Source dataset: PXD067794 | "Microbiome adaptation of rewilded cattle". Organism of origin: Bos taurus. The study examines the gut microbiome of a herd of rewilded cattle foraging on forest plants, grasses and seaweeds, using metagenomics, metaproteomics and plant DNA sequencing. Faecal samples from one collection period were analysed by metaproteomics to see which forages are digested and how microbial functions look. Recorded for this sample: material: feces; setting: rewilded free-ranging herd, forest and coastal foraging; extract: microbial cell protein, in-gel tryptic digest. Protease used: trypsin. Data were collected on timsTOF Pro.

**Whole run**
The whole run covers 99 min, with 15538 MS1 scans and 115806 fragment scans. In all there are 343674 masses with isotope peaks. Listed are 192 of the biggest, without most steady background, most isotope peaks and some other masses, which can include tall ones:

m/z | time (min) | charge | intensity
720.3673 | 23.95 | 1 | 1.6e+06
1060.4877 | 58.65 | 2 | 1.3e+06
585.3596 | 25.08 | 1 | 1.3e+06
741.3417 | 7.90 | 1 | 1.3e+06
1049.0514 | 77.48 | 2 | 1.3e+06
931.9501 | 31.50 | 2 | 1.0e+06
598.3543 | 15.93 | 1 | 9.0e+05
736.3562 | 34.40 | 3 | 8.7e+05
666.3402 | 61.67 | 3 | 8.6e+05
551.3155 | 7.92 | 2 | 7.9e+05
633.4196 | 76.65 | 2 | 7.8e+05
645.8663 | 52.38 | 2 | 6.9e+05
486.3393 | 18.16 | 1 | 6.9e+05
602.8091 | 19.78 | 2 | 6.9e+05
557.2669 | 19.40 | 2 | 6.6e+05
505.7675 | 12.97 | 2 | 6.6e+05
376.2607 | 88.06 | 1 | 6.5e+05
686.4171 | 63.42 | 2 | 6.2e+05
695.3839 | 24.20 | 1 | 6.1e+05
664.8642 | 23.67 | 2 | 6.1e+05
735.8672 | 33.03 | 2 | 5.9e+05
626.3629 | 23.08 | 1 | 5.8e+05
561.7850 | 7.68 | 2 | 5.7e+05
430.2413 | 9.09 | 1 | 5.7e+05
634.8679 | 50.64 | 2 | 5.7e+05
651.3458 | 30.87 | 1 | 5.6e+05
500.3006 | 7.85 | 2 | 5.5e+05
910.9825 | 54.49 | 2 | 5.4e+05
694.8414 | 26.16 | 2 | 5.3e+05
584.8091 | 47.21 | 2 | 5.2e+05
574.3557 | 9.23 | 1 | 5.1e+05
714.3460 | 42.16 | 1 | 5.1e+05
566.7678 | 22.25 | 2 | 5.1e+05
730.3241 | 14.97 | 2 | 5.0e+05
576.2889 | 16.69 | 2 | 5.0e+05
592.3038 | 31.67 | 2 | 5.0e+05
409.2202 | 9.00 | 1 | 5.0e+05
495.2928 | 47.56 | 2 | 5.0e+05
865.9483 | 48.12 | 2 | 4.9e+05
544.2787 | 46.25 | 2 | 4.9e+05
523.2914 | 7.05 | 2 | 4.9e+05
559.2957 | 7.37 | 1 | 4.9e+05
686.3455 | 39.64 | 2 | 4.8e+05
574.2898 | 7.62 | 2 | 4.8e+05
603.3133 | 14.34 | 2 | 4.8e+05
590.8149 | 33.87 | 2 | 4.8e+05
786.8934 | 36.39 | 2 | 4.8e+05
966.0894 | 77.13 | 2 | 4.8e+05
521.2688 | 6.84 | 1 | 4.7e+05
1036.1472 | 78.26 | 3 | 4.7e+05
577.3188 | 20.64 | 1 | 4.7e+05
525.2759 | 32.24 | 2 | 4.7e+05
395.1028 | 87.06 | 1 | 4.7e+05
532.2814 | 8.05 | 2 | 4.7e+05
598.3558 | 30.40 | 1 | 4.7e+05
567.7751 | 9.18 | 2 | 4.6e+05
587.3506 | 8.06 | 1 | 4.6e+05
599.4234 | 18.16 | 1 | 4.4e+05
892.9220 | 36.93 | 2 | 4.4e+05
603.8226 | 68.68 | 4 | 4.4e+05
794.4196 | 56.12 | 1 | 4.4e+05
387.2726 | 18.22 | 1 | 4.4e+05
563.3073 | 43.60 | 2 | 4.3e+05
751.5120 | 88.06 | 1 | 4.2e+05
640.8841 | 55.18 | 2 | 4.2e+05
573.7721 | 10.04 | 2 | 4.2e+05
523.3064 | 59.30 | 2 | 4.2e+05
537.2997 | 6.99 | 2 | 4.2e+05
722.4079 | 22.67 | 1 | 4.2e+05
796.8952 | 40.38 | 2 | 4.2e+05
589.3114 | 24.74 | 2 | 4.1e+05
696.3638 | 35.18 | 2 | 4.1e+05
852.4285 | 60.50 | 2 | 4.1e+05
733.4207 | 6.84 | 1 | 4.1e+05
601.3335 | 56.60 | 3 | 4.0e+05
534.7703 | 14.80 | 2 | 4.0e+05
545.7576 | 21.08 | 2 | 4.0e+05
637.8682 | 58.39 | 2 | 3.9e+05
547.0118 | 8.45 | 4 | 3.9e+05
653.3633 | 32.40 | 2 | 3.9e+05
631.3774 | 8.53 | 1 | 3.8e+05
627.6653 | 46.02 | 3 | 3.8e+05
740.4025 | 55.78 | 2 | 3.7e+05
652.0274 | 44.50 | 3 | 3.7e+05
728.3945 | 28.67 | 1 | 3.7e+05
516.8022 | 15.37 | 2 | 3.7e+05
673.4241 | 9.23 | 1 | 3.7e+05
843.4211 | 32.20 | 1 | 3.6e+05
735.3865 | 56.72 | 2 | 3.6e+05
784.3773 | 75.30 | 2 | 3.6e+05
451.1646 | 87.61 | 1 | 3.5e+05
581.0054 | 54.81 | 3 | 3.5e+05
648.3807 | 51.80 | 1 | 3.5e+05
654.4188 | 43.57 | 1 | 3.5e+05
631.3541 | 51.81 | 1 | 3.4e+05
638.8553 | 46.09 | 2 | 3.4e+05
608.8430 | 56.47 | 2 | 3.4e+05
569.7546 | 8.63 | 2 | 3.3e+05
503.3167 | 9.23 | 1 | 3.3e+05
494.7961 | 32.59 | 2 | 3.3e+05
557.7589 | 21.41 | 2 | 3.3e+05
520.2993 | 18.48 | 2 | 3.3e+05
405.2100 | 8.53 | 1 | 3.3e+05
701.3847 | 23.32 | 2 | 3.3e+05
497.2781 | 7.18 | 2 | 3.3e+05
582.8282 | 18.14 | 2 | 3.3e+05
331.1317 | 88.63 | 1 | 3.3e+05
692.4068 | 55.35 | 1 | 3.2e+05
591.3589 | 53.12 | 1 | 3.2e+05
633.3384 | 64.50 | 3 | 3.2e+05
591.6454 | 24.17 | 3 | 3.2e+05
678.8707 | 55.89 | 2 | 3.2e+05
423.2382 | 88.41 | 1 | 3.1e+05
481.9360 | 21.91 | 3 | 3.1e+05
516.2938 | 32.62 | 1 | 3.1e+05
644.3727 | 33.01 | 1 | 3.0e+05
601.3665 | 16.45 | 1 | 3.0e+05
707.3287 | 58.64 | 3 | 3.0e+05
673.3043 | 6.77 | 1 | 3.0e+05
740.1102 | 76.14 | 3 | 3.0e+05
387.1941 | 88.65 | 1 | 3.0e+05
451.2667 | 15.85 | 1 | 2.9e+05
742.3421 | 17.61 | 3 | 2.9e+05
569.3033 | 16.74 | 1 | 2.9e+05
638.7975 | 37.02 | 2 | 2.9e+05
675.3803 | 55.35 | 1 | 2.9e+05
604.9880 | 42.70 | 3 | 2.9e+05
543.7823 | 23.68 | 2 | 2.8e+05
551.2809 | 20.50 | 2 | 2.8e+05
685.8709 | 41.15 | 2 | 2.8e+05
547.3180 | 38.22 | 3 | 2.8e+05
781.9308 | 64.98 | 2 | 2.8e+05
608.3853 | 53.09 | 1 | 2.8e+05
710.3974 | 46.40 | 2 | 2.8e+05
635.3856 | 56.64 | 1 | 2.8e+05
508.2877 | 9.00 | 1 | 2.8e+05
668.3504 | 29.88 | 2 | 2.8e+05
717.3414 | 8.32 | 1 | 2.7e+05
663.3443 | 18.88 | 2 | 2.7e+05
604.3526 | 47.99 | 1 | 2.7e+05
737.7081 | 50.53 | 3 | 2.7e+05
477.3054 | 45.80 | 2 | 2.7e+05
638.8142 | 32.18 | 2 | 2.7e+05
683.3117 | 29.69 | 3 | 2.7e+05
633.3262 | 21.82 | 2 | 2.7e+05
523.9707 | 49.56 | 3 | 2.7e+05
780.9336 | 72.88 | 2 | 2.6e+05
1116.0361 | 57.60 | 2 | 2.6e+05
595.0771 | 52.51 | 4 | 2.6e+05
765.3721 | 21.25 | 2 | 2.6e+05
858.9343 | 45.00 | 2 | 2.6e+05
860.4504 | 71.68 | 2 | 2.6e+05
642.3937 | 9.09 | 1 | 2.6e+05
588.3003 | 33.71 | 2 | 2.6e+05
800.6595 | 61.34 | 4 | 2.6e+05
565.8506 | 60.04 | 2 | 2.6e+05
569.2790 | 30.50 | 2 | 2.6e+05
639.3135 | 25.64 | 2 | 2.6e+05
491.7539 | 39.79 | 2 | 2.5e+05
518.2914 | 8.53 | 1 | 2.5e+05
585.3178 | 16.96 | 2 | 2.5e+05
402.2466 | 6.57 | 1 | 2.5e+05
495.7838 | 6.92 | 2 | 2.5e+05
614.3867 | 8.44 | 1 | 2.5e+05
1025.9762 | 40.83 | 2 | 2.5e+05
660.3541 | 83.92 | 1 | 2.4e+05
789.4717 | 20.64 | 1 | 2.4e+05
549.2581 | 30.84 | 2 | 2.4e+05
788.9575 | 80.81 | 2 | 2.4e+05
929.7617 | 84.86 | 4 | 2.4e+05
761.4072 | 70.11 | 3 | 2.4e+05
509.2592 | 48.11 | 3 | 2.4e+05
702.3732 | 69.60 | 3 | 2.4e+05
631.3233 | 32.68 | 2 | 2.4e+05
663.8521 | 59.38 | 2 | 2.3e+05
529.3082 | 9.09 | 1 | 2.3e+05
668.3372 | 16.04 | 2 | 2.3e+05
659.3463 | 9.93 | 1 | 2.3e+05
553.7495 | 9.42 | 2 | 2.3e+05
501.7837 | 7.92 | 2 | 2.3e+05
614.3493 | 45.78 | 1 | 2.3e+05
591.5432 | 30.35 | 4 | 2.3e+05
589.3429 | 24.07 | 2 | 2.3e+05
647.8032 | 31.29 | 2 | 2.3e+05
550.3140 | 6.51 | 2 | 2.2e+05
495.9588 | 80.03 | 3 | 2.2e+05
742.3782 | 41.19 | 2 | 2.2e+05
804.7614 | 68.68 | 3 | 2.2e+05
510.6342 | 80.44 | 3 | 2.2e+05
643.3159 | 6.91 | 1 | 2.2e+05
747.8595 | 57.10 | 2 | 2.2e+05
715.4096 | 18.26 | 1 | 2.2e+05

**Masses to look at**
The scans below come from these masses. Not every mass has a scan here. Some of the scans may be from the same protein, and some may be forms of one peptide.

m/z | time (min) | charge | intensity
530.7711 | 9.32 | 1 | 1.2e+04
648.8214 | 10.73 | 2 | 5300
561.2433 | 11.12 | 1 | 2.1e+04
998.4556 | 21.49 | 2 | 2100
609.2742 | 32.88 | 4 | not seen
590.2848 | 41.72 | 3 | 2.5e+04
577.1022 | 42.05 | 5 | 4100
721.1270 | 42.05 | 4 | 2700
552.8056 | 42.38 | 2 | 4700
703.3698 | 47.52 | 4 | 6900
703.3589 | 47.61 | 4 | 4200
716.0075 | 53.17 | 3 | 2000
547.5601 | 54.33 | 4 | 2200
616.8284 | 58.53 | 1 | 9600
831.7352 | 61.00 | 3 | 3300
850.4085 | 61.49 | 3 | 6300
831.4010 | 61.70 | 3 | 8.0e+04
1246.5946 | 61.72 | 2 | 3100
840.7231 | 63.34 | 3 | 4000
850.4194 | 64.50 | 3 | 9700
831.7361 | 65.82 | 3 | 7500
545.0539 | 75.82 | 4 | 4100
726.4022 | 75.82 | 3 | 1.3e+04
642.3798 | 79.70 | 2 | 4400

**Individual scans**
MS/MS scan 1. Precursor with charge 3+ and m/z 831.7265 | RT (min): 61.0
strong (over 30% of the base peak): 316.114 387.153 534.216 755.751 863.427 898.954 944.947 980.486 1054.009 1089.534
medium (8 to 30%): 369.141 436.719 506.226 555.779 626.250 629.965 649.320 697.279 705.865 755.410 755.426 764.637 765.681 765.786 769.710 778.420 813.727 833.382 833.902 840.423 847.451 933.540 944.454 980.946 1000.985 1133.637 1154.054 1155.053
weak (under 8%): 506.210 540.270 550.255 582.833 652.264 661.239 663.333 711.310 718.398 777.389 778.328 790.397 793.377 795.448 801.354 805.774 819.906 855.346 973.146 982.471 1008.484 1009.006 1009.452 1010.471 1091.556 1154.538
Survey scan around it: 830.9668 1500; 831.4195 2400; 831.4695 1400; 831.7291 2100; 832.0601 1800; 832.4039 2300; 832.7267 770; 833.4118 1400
Proposed peptide: DAEAFYASEVLSTN[Deamidated]FKDSEAAVK
Probability: 0.80
Protein: Endopin 2B (Q5J801), if the peptide is right
Fragment ions: y8 847.45 | y12++ 649.32 | y13++ 705.87 | y15++ 819.91 | y16++ 863.43 | y17++ 898.95 | y18++ 980.49 | y19++ 1054.01 | y20++ 1089.53 | y21++ 1154.05 | y21+++ 769.71 | b3 316.11 | b4 387.15 | b5 534.22 | b6 697.28 | b8 855.35 | y10-H2O 1091.56 | b4-H2O 369.14 | a5 506.23

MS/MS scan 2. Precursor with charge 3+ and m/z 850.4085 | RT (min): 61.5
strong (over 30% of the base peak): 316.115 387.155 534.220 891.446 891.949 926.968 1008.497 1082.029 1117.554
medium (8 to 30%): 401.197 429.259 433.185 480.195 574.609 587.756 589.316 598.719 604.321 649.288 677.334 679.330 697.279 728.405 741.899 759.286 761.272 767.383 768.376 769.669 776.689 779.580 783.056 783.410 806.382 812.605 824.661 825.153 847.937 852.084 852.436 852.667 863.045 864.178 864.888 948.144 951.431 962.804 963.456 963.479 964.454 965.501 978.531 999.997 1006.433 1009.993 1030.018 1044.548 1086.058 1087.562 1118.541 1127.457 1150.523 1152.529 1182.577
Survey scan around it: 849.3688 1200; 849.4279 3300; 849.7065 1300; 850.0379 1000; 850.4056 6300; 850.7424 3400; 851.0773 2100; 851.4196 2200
Proposed peptide: DAEAFYASEVLSTNFK[Carbamidomethyl]DSEAAVK
Probability: 0.25
Next best: DAEAFYASEVLSTNFKD[Carbamidomethyl]SEAAVK (prob. 0.10)
The fragments leave the site open.
Protein: Endopin 2B (Q5J801), if the peptide is right
Fragment ions, assuming the first: y6 604.32 | y12++ 677.33 | y14++ 783.41 | y15++ 847.94 | y16++ 891.45 | y17++ 926.97 | y18++ 1008.50 | y19++ 1082.03 | y20++ 1117.55 | b3 316.12 | b4 387.16 | b5 534.22 | b6 697.28 | b21++ 1152.53 | y18-NH3++ 1000.00 | b17-H2O++ 964.45 | y16++ iso1 891.95

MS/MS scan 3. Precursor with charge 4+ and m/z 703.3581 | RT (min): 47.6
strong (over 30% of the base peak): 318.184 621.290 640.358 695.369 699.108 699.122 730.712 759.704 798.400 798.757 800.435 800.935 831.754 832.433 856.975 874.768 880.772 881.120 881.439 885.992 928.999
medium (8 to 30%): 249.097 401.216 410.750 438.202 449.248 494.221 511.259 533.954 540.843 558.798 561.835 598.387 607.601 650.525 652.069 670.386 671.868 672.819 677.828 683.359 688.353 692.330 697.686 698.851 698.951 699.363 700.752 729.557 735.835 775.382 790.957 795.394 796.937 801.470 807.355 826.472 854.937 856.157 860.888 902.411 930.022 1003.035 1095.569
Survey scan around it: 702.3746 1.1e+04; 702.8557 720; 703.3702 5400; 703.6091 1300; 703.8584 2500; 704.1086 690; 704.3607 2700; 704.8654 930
Proposed peptide: none found

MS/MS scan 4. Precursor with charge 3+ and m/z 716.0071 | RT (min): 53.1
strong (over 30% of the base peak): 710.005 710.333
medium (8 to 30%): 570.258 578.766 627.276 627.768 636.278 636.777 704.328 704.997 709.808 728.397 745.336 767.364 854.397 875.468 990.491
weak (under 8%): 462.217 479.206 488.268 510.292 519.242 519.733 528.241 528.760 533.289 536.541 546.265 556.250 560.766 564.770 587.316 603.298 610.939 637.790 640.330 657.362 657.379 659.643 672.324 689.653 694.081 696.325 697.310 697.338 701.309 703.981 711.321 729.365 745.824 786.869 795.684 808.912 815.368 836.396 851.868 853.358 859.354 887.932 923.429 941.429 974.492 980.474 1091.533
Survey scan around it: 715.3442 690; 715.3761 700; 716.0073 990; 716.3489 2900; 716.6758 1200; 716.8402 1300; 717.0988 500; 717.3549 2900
Proposed peptide: SVDGHSLASSNTDFAFSLYK
Probability: 0.99
Protein: Endopin 2B (Q5J801) (or a close relative)
Fragment ions: y4 510.29 | y5 657.36 | y6 728.40 | y7 875.47 | y8 990.49 | y9 1091.53 | y9++ 546.27 | y10++ 603.30 | y18++ 980.47 | b7 696.33 | b8 767.36 | b9 854.40 | b10 941.43 | b11++ 528.24 | b12++ 578.77 | b13++ 636.28 | b14++ 709.81 | b15++ 745.34 | y5-NH3 640.33 | b9-H2O 836.40 | b10-H2O 923.43 | b10-H2O++ 462.22 | b11-H2O++ 519.24 | b11-NH3++ 519.73 | b12-NH3++ 570.26 | b13-H2O++ 627.28 | b13-NH3++ 627.77 | b14-NH3++ 701.31 | p-H2O+++ 710.01 | p-NH3+++ 710.33 | b13++ iso1 636.78

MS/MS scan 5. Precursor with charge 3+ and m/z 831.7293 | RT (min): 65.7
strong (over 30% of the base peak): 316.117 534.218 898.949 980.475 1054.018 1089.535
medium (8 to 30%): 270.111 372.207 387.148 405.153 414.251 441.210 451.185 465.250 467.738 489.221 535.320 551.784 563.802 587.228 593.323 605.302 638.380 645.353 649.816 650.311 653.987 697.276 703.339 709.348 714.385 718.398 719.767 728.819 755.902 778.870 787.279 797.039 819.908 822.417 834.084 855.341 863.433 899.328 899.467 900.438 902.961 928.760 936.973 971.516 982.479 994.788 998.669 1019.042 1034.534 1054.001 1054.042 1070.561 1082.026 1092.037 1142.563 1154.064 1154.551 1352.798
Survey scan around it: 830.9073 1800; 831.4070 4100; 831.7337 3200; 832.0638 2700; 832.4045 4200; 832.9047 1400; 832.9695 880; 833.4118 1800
Proposed peptide: DAEAFYASEVLSTN[Deamidated]FKDSEAAVK
Probability: 0.65
Protein: Endopin 2B (Q5J801), if the peptide is right
Fragment ions: y15++ 819.91 | y16++ 863.43 | y17++ 898.95 | y18++ 980.48 | y19++ 1054.02 | y20++ 1089.54 | y21++ 1154.06 | b3 316.12 | b4 387.15 | b5 534.22 | b6 697.28 | b8 855.34 | internal-YASE 451.19

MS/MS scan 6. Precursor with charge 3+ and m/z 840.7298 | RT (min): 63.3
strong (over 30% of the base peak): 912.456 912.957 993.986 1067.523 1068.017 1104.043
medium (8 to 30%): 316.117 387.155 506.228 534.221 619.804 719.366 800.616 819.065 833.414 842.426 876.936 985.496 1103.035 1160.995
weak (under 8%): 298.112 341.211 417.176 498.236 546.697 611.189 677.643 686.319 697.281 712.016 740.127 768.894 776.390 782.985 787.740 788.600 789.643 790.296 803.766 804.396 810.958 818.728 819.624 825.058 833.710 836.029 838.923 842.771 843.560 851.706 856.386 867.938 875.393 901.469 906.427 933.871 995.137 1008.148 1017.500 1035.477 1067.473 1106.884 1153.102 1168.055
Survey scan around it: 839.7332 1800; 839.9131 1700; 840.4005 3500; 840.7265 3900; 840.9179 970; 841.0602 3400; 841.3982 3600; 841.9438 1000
Proposed peptide: DAEAFYASEVLSTNFKDS[Formyl]EAAVK
Probability: 0.20
Next best: DAEAFYASEVLS[Formyl]TNFKDSEAAVK (prob. 0.10); DAEAFYASEVLST[Formyl]NFKDSEAAVK (prob. 0.05)
The fragments leave the site open.
Protein: Endopin 2B (Q5J801), if the peptide is right
Fragment ions, assuming the first: y13++ 719.37 | y14++ 768.89 | y15++ 833.41 | y16++ 876.94 | y17++ 912.46 | y18++ 993.99 | y19++ 1067.52 | y20++ 1103.04 | b3 316.12 | b4 387.16 | b5 534.22 | b6 697.28 | y16-H2O++ 867.94 | a5 506.23 | y17++ iso1 912.96 | y19++ iso1 1068.02

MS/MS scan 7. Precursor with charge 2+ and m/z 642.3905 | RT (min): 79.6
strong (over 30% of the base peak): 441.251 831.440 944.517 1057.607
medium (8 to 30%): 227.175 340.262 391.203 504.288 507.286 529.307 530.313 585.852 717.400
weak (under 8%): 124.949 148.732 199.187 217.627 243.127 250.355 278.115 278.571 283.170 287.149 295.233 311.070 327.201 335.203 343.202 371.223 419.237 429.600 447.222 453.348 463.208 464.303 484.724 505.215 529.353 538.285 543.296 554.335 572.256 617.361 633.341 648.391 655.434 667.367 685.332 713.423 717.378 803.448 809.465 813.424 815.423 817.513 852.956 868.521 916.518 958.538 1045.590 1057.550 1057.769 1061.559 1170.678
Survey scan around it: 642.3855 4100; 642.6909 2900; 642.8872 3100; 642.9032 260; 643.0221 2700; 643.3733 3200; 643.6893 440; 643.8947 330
Proposed peptide: LILLNYIFFK
Probability: 0.99
Protein: a variant or close relative of Endopin 2B (Q5J801)
Fragment ions: y3 441.25 | y4 554.34 | y5 717.40 | y6 831.44 | y7 944.52 | y8 1057.61 | y8++ 529.31 | y9 1170.68 | y9++ 585.85 | b2 227.18 | b3 340.26 | b4 453.35 | b6-NH3 713.42 | internal-NY 278.12

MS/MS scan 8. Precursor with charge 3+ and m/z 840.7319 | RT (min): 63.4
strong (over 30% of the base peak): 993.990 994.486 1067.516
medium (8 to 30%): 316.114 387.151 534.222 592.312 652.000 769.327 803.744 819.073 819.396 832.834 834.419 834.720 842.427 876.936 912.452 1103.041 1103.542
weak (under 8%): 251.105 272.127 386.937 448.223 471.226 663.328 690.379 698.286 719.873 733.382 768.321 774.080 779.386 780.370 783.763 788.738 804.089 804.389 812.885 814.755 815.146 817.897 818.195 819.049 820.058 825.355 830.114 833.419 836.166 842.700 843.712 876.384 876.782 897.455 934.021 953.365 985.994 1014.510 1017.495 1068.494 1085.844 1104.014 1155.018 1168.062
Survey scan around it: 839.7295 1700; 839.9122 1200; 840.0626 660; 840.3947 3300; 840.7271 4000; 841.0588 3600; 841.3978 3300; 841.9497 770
Proposed peptide: DAEAFYASEVLS[Formyl]TNFKDSEAAVK
Probability: 0.15
Next best: DAEAFYASEVLSTNFKDS[Formyl]EAAVK (prob. 0.15); DAEAFYASEVLST[Formyl]NFKDSEAAVK (prob. 0.10)
The fragments leave the site open.
Protein: Endopin 2B (Q5J801), if the peptide is right
Fragment ions, assuming the first: y15++ 833.42 | y16++ 876.94 | y17++ 912.45 | y18++ 993.99 | y19++ 1067.52 | y20++ 1103.04 | b3 316.11 | b4 387.15 | b5 534.22 | b7 768.32 | p-H2O+++ 834.72 | y18++ iso1 994.49 | y20++ iso1 1103.54

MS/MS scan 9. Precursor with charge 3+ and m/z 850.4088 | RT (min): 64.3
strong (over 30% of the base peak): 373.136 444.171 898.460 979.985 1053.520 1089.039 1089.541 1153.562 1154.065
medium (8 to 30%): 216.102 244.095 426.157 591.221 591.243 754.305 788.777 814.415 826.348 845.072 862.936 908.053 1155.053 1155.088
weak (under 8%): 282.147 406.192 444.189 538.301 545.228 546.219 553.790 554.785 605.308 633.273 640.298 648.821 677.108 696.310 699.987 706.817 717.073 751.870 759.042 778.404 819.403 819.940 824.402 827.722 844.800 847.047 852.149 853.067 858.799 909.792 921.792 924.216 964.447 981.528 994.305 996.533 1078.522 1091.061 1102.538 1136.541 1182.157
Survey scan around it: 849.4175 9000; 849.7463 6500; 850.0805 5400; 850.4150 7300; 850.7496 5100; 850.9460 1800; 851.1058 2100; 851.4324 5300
Proposed peptide: [Carbamidomethyl]-DAEAFYASEVLSTNFKDSEAAVK
Probability: 0.35
Protein: Endopin 2B (Q5J801), if the peptide is right
Fragment ions: y10++ 554.79 | y11++ 605.31 | y12++ 648.82 | y16++ 862.94 | y17++ 898.46 | y18++ 979.99 | y19++ 1053.52 | y20++ 1089.04 | y21++ 1153.56 | b2 244.10 | b3 373.14 | b4 444.17 | b5 591.24 | b6 754.31 | b4-H2O 426.16 | b17-H2O++ 964.45 | y20++ iso1 1089.54 | y21++ iso1 1154.07

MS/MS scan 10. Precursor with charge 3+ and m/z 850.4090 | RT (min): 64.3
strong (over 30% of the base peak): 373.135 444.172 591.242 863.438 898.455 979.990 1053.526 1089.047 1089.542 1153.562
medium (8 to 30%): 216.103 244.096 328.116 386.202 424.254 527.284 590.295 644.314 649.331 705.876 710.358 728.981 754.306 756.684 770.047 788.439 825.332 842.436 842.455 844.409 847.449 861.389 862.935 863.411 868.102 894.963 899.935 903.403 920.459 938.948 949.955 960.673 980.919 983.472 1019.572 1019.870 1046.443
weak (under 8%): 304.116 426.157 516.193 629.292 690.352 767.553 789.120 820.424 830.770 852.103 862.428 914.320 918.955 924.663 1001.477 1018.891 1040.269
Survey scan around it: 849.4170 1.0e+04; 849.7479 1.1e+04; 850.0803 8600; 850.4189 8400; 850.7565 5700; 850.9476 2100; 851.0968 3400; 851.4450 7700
Proposed peptide: [Carbamidomethyl]-DAEAFYASEVLSTNFKDSEAAVK
Probability: 0.35
Protein: Endopin 2B (Q5J801), if the peptide is right
Fragment ions: y8 847.45 | y16++ 862.94 | y17++ 898.46 | y18++ 979.99 | y19++ 1053.53 | y20++ 1089.05 | y21++ 1153.56 | b2 244.10 | b3 373.14 | b4 444.17 | b5 591.24 | b6 754.31 | b7 825.33 | b4-H2O 426.16 | p-H2O+++ 844.41 | y16++ iso1 863.44

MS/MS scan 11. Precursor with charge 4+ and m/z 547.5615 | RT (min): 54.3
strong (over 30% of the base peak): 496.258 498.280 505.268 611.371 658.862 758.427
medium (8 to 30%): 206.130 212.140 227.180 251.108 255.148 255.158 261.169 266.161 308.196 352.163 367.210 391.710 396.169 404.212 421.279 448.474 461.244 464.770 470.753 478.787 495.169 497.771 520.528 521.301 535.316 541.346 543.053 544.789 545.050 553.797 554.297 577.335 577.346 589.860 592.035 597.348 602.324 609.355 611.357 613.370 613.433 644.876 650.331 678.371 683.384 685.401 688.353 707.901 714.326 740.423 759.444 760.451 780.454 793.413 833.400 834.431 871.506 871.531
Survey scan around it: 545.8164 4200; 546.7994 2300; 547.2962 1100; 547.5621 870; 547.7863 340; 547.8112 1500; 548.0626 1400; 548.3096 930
Proposed peptide: EFHSRPALAPPLIFISHVR
Probability: 0.99
Protein: Transient receptor potential cation channel subfamily M member 4 (TRPM4, A0AAA9TX06)
Fragment ions: y3++ 206.13 | y4 498.28 | y5 611.36 | y6 758.43 | y7 871.51 | y10++ 589.86 | b4++ 251.11 | b9++ 505.27 | b10++ 553.80 | b11++ 602.32 | b12++ 658.86 | y6-H2O 740.42 | b3-H2O 396.17 | b9-H2O++ 496.26 | b10-H2O++ 544.79 | p-H2O++++ 543.05 | internal-PPL 308.20

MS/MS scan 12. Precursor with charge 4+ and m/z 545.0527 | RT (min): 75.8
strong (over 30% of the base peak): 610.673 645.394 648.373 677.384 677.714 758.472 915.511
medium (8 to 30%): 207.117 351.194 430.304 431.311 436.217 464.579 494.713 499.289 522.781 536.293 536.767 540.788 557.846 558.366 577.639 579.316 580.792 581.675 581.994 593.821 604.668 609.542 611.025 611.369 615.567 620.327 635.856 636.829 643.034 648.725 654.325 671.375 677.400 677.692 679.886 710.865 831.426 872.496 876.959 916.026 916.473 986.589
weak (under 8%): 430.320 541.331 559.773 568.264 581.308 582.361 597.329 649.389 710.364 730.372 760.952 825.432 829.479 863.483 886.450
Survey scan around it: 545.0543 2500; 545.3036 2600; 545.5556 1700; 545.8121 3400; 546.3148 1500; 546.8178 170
Proposed peptide: FSISSHYQLKDILSQLGIK
Probability: 0.99
Protein: Endopin 2B (Q5J801)
Fragment ions: y4 430.30 | y5 558.37 | y6 645.39 | y7 758.47 | y9 986.59 | y10++ 557.85 | y15+++ 581.68 | y16++ 915.51 | y16+++ 610.67 | y17+++ 648.37 | y18+++ 677.38 | b11+++ 436.22 | b12++ 710.36 | b18+++ 677.69 | y5-NH3 541.33 | y15-NH3++ 863.48 | p-NH3++++ 540.79 | y18+++ iso1 677.71 | b12++ iso1 710.87

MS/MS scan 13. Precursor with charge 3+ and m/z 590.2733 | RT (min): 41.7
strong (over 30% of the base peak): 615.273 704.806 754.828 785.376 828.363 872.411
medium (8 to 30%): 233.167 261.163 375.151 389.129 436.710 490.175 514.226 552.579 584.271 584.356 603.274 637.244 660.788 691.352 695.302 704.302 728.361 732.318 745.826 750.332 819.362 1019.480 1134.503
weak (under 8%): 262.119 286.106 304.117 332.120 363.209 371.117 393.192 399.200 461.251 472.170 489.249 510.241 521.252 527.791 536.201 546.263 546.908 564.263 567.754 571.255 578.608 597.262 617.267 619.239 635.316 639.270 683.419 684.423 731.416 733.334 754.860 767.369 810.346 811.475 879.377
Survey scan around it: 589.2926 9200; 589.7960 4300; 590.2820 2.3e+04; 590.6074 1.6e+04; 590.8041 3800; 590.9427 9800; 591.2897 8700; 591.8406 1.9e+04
Proposed peptide: IFTSDADFSGITDDHK
Probability: 0.99
Protein: Endopin 2B (Q5J801)
Fragment ions: y3 399.20 | y4 514.23 | y5 615.27 | y6 728.36 | y7 785.38 | y7++ 393.19 | y8 872.41 | y8++ 436.71 | y9 1019.48 | y9++ 510.24 | y10 1134.50 | y10++ 567.75 | y11++ 603.27 | y12++ 660.79 | y13++ 704.30 | y14++ 754.83 | y15++ 828.36 | y15+++ 552.58 | b2 261.16 | b5 564.26 | b7 750.33 | y5-H2O 597.26 | y7-H2O 767.37 | y13-H2O++ 695.30 | y14-H2O++ 745.83 | y15-H2O++ 819.36 | b5-H2O 546.26 | b7-H2O 732.32 | b8-H2O 879.38 | a2 233.17 | p-H2O+++ 584.27 | internal-TSD-H2O 286.11 | internal-TSD 304.12 | internal-TSDA 375.15 | internal-SDAD 389.13 | y13++ iso1 704.81

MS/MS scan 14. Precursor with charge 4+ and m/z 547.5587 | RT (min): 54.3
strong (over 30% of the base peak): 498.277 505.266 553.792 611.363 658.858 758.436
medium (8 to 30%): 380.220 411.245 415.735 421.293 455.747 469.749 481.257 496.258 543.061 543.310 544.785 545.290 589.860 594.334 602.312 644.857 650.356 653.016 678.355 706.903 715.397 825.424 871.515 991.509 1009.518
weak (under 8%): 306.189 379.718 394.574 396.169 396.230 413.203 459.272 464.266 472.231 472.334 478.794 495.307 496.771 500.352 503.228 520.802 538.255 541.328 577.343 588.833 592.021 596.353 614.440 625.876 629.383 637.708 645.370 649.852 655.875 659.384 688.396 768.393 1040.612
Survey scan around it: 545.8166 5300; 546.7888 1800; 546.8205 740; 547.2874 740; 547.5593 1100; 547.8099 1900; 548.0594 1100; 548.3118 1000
The same precursor as scan 11 and at about the same time. Shared peaks include scan 11's b10++, b11++, b12++, y4, y5, y6, y7 and y10++.
Proposed peptide: EFHSRPALAPPLIFISHVR
Probability: 0.99
Protein: Transient receptor potential cation channel subfamily M member 4 (TRPM4, A0AAA9TX06)
Fragment ions: y3 411.25 | y4 498.28 | y5 611.36 | y5++ 306.19 | y6 758.44 | y6++ 379.72 | y7 871.52 | y9++ 541.33 | y10++ 589.86 | y16+++ 592.02 | y17+++ 637.71 | b7++ 413.20 | b8++ 469.75 | b9 1009.52 | b9++ 505.27 | b10++ 553.79 | b11++ 602.31 | b12++ 658.86 | b13++ 715.40 | y4-NH3 481.26 | y5-NH3 594.33 | b3-H2O 396.17 | b9-H2O 991.51 | b9-H2O++ 496.26 | b10-H2O++ 544.79 | b12-H2O++ 649.85 | b12-NH3++ 650.36 | p-H2O++++ 543.06 | p-NH3++++ 543.31 | b10-H2O++ iso1 545.29

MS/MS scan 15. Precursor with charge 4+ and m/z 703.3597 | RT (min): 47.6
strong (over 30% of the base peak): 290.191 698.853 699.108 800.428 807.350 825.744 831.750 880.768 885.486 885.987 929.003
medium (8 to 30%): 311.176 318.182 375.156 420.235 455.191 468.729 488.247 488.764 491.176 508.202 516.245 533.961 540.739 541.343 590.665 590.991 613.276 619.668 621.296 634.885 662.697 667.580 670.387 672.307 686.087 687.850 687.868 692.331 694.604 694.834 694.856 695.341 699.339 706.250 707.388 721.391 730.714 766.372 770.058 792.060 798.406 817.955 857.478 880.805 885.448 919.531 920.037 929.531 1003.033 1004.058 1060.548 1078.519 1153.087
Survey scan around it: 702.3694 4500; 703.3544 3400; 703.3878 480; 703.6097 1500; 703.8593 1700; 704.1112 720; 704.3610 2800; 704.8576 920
Proposed peptide: [Carbamidomethyl]-IFTSDADFSGITDDHKLAVSHVIHK
Probability: 0.35
Protein: Endopin 2B (Q5J801), if the peptide is right
Fragment ions: y11++ 634.89 | y14++ 800.43 | y14+++ 533.96 | y16++ 885.49 | y16+++ 590.67 | y17++ 929.00 | y17+++ 619.67 | y20+++ 730.71 | y21++ 1153.09 | y23+++ 831.75 | y24+++ 880.77 | b2 318.18 | b5 621.30 | b6 692.33 | b7 807.35 | b4-H2O 488.25 | a2 290.19 | p-H2O++++ 698.85 | p-NH3++++ 699.11 | y16++ iso1 885.99

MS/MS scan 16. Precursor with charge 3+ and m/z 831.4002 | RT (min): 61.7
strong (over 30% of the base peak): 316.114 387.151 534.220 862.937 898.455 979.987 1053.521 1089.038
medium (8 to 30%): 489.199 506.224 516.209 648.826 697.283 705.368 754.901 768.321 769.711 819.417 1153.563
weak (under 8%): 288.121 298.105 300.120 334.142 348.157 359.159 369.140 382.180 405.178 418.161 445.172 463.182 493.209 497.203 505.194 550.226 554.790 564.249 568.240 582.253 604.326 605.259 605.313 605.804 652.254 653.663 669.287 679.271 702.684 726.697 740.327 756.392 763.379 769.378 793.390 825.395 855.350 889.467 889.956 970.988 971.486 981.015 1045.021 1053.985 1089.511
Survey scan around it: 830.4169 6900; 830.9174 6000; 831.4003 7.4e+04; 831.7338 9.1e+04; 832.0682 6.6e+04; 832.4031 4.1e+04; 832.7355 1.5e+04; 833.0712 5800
Proposed peptide: DAEAFYASEVLSTNFKDSEAAVK
Probability: 0.99
Protein: Endopin 2B (Q5J801)
Fragment ions: y6 604.33 | y10++ 554.79 | y11++ 605.31 | y12++ 648.83 | y13++ 705.37 | y14++ 754.90 | y15++ 819.42 | y16++ 862.94 | y17++ 898.46 | y18++ 979.99 | y19++ 1053.52 | y20++ 1089.04 | y21++ 1153.56 | y21+++ 769.38 | b3 316.11 | b4 387.15 | b5 534.22 | b6 697.28 | b7 768.32 | b8 855.35 | y18-H2O++ 970.99 | y18-NH3++ 971.49 | y19-NH3++ 1045.02 | b3-H2O 298.11 | b4-H2O 369.14 | b5-H2O 516.21 | b6-H2O 679.27 | a3 288.12 | a4 359.16 | a5 506.22 | a6 669.29 | a7 740.33 | p-H2O+++ 825.40 | internal-EAF 348.16 | y21+++ iso1 769.71

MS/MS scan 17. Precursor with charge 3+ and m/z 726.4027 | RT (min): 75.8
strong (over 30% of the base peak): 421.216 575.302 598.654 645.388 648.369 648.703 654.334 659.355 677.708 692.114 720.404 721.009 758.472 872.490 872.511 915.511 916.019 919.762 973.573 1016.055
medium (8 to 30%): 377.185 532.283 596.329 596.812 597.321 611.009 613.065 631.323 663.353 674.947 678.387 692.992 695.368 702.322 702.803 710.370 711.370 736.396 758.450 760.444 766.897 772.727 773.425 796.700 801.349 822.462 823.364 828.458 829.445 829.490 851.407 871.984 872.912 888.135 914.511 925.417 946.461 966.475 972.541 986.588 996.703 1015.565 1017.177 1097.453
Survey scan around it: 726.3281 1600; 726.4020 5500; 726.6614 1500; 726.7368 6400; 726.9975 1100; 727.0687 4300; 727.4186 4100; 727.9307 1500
The same neutral mass as scan 12, in a different charge state and at about the same time. The peaks in common include that scan's b12++, y6, y7, y9, y16++ and y17+++.
Proposed peptide: FSISSHYQLKDILSQLGIK
Probability: 0.90
Protein: Endopin 2B (Q5J801)
Fragment ions: y6 645.39 | y7 758.47 | y9 986.59 | y15++ 871.98 | y16++ 915.51 | y17+++ 648.37 | y18++ 1015.57 | b12++ 710.37 | b13++ 766.90 | b18++ 1016.06 | p-H2O+++ 720.40 | y17+++ iso1 648.70 | y16++ iso1 916.02

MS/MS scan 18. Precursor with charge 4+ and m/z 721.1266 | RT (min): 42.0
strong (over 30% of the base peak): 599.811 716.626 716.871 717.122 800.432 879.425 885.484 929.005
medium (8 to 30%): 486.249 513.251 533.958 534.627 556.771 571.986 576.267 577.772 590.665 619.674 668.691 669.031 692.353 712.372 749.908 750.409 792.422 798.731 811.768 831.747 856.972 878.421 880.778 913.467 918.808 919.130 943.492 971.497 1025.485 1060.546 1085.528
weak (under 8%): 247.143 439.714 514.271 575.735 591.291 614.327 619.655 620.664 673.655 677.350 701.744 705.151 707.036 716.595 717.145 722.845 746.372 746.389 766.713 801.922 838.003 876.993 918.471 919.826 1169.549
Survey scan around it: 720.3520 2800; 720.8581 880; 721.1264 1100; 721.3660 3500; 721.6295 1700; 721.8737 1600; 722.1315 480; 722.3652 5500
Proposed peptide: KIFTSDADFSGITDDHKLAVSHVIHK
Probability: 0.90
Protein: Endopin 2B (Q5J801)
Fragment ions: y13++ 749.91 | y14++ 800.43 | y14+++ 533.96 | y15++ 856.97 | y16++ 885.48 | y16+++ 590.67 | y17++ 929.01 | y17+++ 619.67 | y18+++ 668.69 | y19+++ 707.04 | y23+++ 831.75 | y24+++ 880.78 | y25+++ 918.47 | b6 692.35 | b8 878.42 | b8++ 439.71 | b9 1025.49 | b9++ 513.25 | b10++ 556.77 | b11 1169.55 | b7-NH3 746.37 | b11-H2O++ 576.27 | p-H2O++++ 716.63 | p-NH3++++ 716.87 | y18+++ iso1 669.03 | p-NH3++++ iso1 717.12 | y13++ iso1 750.41 | y25+++ iso1 918.81

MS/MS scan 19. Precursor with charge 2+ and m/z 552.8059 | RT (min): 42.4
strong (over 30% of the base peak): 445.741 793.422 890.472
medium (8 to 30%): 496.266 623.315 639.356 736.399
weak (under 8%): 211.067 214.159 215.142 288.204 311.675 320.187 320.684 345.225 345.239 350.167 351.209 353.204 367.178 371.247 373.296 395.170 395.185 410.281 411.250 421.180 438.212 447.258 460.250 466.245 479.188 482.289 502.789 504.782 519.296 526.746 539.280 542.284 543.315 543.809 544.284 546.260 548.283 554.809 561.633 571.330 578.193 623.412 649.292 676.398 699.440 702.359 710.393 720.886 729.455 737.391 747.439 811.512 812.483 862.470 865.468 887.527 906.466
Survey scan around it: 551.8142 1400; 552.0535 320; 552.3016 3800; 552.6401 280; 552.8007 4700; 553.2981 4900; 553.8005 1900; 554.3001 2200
Proposed peptide: LTPGLYDLGR
Probability: 0.99
Protein: Transient receptor potential cation channel subfamily M member 4 (TRPM4, A0AAA9TX06)
Fragment ions: y3 345.23 | y4 460.25 | y5 623.32 | y6 736.40 | y7 793.42 | y8 890.47 | y8++ 445.74 | y9++ 496.27 | b2 215.14 | internal-PGLYD 546.26

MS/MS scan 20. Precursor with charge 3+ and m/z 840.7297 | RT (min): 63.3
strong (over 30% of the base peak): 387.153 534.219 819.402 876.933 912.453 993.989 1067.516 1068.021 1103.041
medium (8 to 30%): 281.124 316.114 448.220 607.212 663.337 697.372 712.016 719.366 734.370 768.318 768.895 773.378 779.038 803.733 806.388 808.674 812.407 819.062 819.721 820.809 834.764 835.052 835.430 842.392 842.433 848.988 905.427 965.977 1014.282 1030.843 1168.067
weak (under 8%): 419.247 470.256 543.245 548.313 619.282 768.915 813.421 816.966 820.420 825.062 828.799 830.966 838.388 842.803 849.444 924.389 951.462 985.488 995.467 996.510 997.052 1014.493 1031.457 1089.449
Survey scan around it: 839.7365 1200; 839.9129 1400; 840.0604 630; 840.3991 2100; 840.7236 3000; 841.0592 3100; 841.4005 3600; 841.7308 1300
Proposed peptide: DAEAFYASEVLSTNFKDS[Formyl]EAAVK
Probability: 0.15
Next best: DAEAFYASEVLS[Formyl]TNFKDSEAAVK (prob. 0.10); DAEAFYASEVLST[Formyl]NFKDSEAAVK (prob. 0.05)
The fragments leave the site open.
Protein: Endopin 2B (Q5J801), if the peptide is right
Fragment ions, assuming the first: y13++ 719.37 | y14++ 768.90 | y16++ 876.93 | y17++ 912.45 | y18++ 993.99 | y19++ 1067.52 | y20++ 1103.04 | b3 316.11 | b4 387.15 | b5 534.22 | b7 768.32 | p-NH3+++ 835.05 | y19++ iso1 1068.02

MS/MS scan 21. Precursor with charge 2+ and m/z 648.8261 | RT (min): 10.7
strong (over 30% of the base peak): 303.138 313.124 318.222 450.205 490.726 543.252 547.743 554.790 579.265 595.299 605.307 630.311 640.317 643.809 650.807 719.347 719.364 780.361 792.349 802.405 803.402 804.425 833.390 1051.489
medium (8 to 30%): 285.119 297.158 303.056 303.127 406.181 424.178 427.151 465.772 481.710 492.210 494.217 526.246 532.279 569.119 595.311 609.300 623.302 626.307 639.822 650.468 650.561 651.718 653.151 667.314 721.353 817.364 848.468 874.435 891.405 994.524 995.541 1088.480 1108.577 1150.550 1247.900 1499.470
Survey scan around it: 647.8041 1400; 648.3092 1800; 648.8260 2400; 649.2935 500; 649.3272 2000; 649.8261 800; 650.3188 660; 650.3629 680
Proposed peptide: STNFKDSEAAVK
Probability: 0.99
Protein: Endopin 2B (Q5J801)
Fragment ions: y7 719.36 | y9 994.52 | y10 1108.58 | y10++ 554.79 | y11++ 605.31 | b3 303.13 | b4 450.21 | b7 780.36 | b9++ 490.73 | b10 1051.49 | b10++ 526.25 | b11 1150.55 | b3-H2O 285.12 | b8-H2O 891.41 | b9-H2O++ 481.71 | p-H2O++ 639.82 | p-NH3++ 640.32

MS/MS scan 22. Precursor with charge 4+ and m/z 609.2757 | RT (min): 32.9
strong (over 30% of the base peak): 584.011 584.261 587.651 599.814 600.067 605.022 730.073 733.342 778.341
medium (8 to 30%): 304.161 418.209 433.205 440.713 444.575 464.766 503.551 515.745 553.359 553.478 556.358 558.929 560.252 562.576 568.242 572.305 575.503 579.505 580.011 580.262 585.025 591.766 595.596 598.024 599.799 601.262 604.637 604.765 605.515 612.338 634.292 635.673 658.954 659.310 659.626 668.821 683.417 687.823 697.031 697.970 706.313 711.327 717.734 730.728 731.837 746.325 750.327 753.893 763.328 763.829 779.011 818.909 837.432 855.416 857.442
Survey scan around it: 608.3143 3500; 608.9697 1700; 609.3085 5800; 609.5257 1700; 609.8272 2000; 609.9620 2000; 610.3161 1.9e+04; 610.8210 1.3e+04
Proposed peptide: TPFNPNHTYESEFHVSQ[Deamidated]NER
Probability: 0.20
Next best: TPFNPNHTYESEFHVSQN[Deamidated]ER (prob. 0.10)
The fragments leave the site open.
Protein: Endopin 2B (Q5J801), if the peptide is right
Fragment ions, assuming the first: y2 304.16 | y3 418.21 | y6 733.34 | y12++ 763.33 | y16+++ 658.95 | y19+++ 778.34 | y19++++ 584.01 | b10++ 601.26 | p-H2O++++ 604.77 | p-NH3++++ 605.02 | y19++++ iso1 584.26 | y12++ iso1 763.83

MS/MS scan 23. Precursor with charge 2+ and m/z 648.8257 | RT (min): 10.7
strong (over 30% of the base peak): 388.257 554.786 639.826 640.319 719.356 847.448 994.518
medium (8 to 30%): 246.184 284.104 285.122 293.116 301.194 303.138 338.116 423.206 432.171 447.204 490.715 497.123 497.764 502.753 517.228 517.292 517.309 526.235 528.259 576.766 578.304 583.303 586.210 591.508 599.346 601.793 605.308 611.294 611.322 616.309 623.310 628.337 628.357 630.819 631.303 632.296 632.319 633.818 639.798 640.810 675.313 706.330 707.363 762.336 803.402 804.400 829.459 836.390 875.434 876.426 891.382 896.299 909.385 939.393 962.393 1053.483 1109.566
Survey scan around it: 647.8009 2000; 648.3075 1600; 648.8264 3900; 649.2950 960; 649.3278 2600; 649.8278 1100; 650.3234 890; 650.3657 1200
The same precursor as scan 21 and at about the same time. Recurring here: that scan's b9++, b10++, y7, y9, y10++ and y11++.
Proposed peptide: STNFKDSEAAVK
Probability: 0.99
Protein: Endopin 2B (Q5J801)
Fragment ions: y2 246.18 | y4 388.26 | y5 517.29 | y7 719.36 | y8 847.45 | y9 994.52 | y9++ 497.76 | y10++ 554.79 | y11++ 605.31 | b5 578.30 | b8 909.39 | b9++ 490.72 | b10++ 526.24 | b3-H2O 285.12 | b6-H2O 675.31 | b7-H2O 762.34 | b8-H2O 891.38 | b10-H2O++ 517.23 | p-H2O++ 639.83 | p-NH3++ 640.32

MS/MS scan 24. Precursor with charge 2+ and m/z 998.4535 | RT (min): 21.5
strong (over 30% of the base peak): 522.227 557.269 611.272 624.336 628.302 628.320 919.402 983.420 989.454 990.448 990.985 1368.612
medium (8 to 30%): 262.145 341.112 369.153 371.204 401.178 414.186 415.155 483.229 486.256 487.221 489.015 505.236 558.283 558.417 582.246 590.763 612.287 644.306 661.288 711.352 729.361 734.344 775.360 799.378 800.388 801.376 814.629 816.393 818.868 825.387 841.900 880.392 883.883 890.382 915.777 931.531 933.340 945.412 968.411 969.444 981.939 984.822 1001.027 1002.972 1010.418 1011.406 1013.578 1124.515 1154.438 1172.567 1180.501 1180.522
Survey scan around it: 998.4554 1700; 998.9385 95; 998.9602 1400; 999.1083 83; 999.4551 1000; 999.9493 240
Proposed peptide: no peptide assigned

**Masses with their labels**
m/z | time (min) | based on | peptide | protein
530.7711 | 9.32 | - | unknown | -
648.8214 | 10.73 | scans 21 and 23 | STNFKDSEAAVK | Endopin 2B (Q5J801)
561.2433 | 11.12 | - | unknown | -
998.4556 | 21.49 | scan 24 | unknown | -
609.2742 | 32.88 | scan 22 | TPFNPNHTYESEFHVSQ[Deamidated]NER (only a guess) | Endopin 2B (Q5J801), if the peptide is right
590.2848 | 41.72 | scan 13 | IFTSDADFSGITDDHK | Endopin 2B (Q5J801)
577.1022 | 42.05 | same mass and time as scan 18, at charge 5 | KIFTSDADFSGITDDHKLAVSHVIHK | Endopin 2B (Q5J801)
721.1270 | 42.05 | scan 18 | KIFTSDADFSGITDDHKLAVSHVIHK | Endopin 2B (Q5J801)
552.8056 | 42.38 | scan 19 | LTPGLYDLGR | TRPM4
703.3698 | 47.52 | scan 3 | unknown | -
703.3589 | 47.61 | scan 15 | [Carbamidomethyl]-IFTSDADFSGITDDHKLAVSHVIHK (only a guess) | Endopin 2B (Q5J801), if the peptide is right
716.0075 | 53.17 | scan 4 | SVDGHSLASSNTDFAFSLYK | Endopin 2B (Q5J801) (or a close relative)
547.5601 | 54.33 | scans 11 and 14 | EFHSRPALAPPLIFISHVR | TRPM4
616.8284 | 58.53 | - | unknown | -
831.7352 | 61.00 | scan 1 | DAEAFYASEVLSTN[Deamidated]FKDSEAAVK (uncertain) | Endopin 2B (Q5J801), if the peptide is right
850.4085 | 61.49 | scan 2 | DAEAFYASEVLSTNFK[Carbamidomethyl]DSEAAVK (only a guess) | Endopin 2B (Q5J801), if the peptide is right
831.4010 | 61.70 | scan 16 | DAEAFYASEVLSTNFKDSEAAVK | Endopin 2B (Q5J801)
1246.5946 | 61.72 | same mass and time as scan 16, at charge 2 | DAEAFYASEVLSTNFKDSEAAVK | Endopin 2B (Q5J801)
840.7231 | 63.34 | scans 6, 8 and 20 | DAEAFYASEVLSTNFKDS[Formyl]EAAVK (only a guess) | Endopin 2B (Q5J801), if the peptide is right
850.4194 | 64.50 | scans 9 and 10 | [Carbamidomethyl]-DAEAFYASEVLSTNFKDSEAAVK (only a guess) | Endopin 2B (Q5J801), if the peptide is right
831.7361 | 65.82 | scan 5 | DAEAFYASEVLSTN[Deamidated]FKDSEAAVK (uncertain) | Endopin 2B (Q5J801), if the peptide is right
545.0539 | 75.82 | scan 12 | FSISSHYQLKDILSQLGIK | Endopin 2B (Q5J801)
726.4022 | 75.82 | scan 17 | FSISSHYQLKDILSQLGIK | Endopin 2B (Q5J801)
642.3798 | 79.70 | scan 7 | LILLNYIFFK | a variant or close relative of Endopin 2B (Q5J801)

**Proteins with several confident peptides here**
- Scans 4, 7, 12, 13, 16, 17, 18, 21 and 23: 7 peptides of Endopin 2B (Q5J801) or of its close relatives. Scans 1, 2, 5, 6, 8, 9, 10, 15, 20 and 22 may belong here too.
- Scans 11, 14 and 19: 2 peptides of Transient receptor potential cation channel subfamily M member 4 (TRPM4, A0AAA9TX06). These scans cover residues 877-886 and 1062-1080 of its 1207 residues.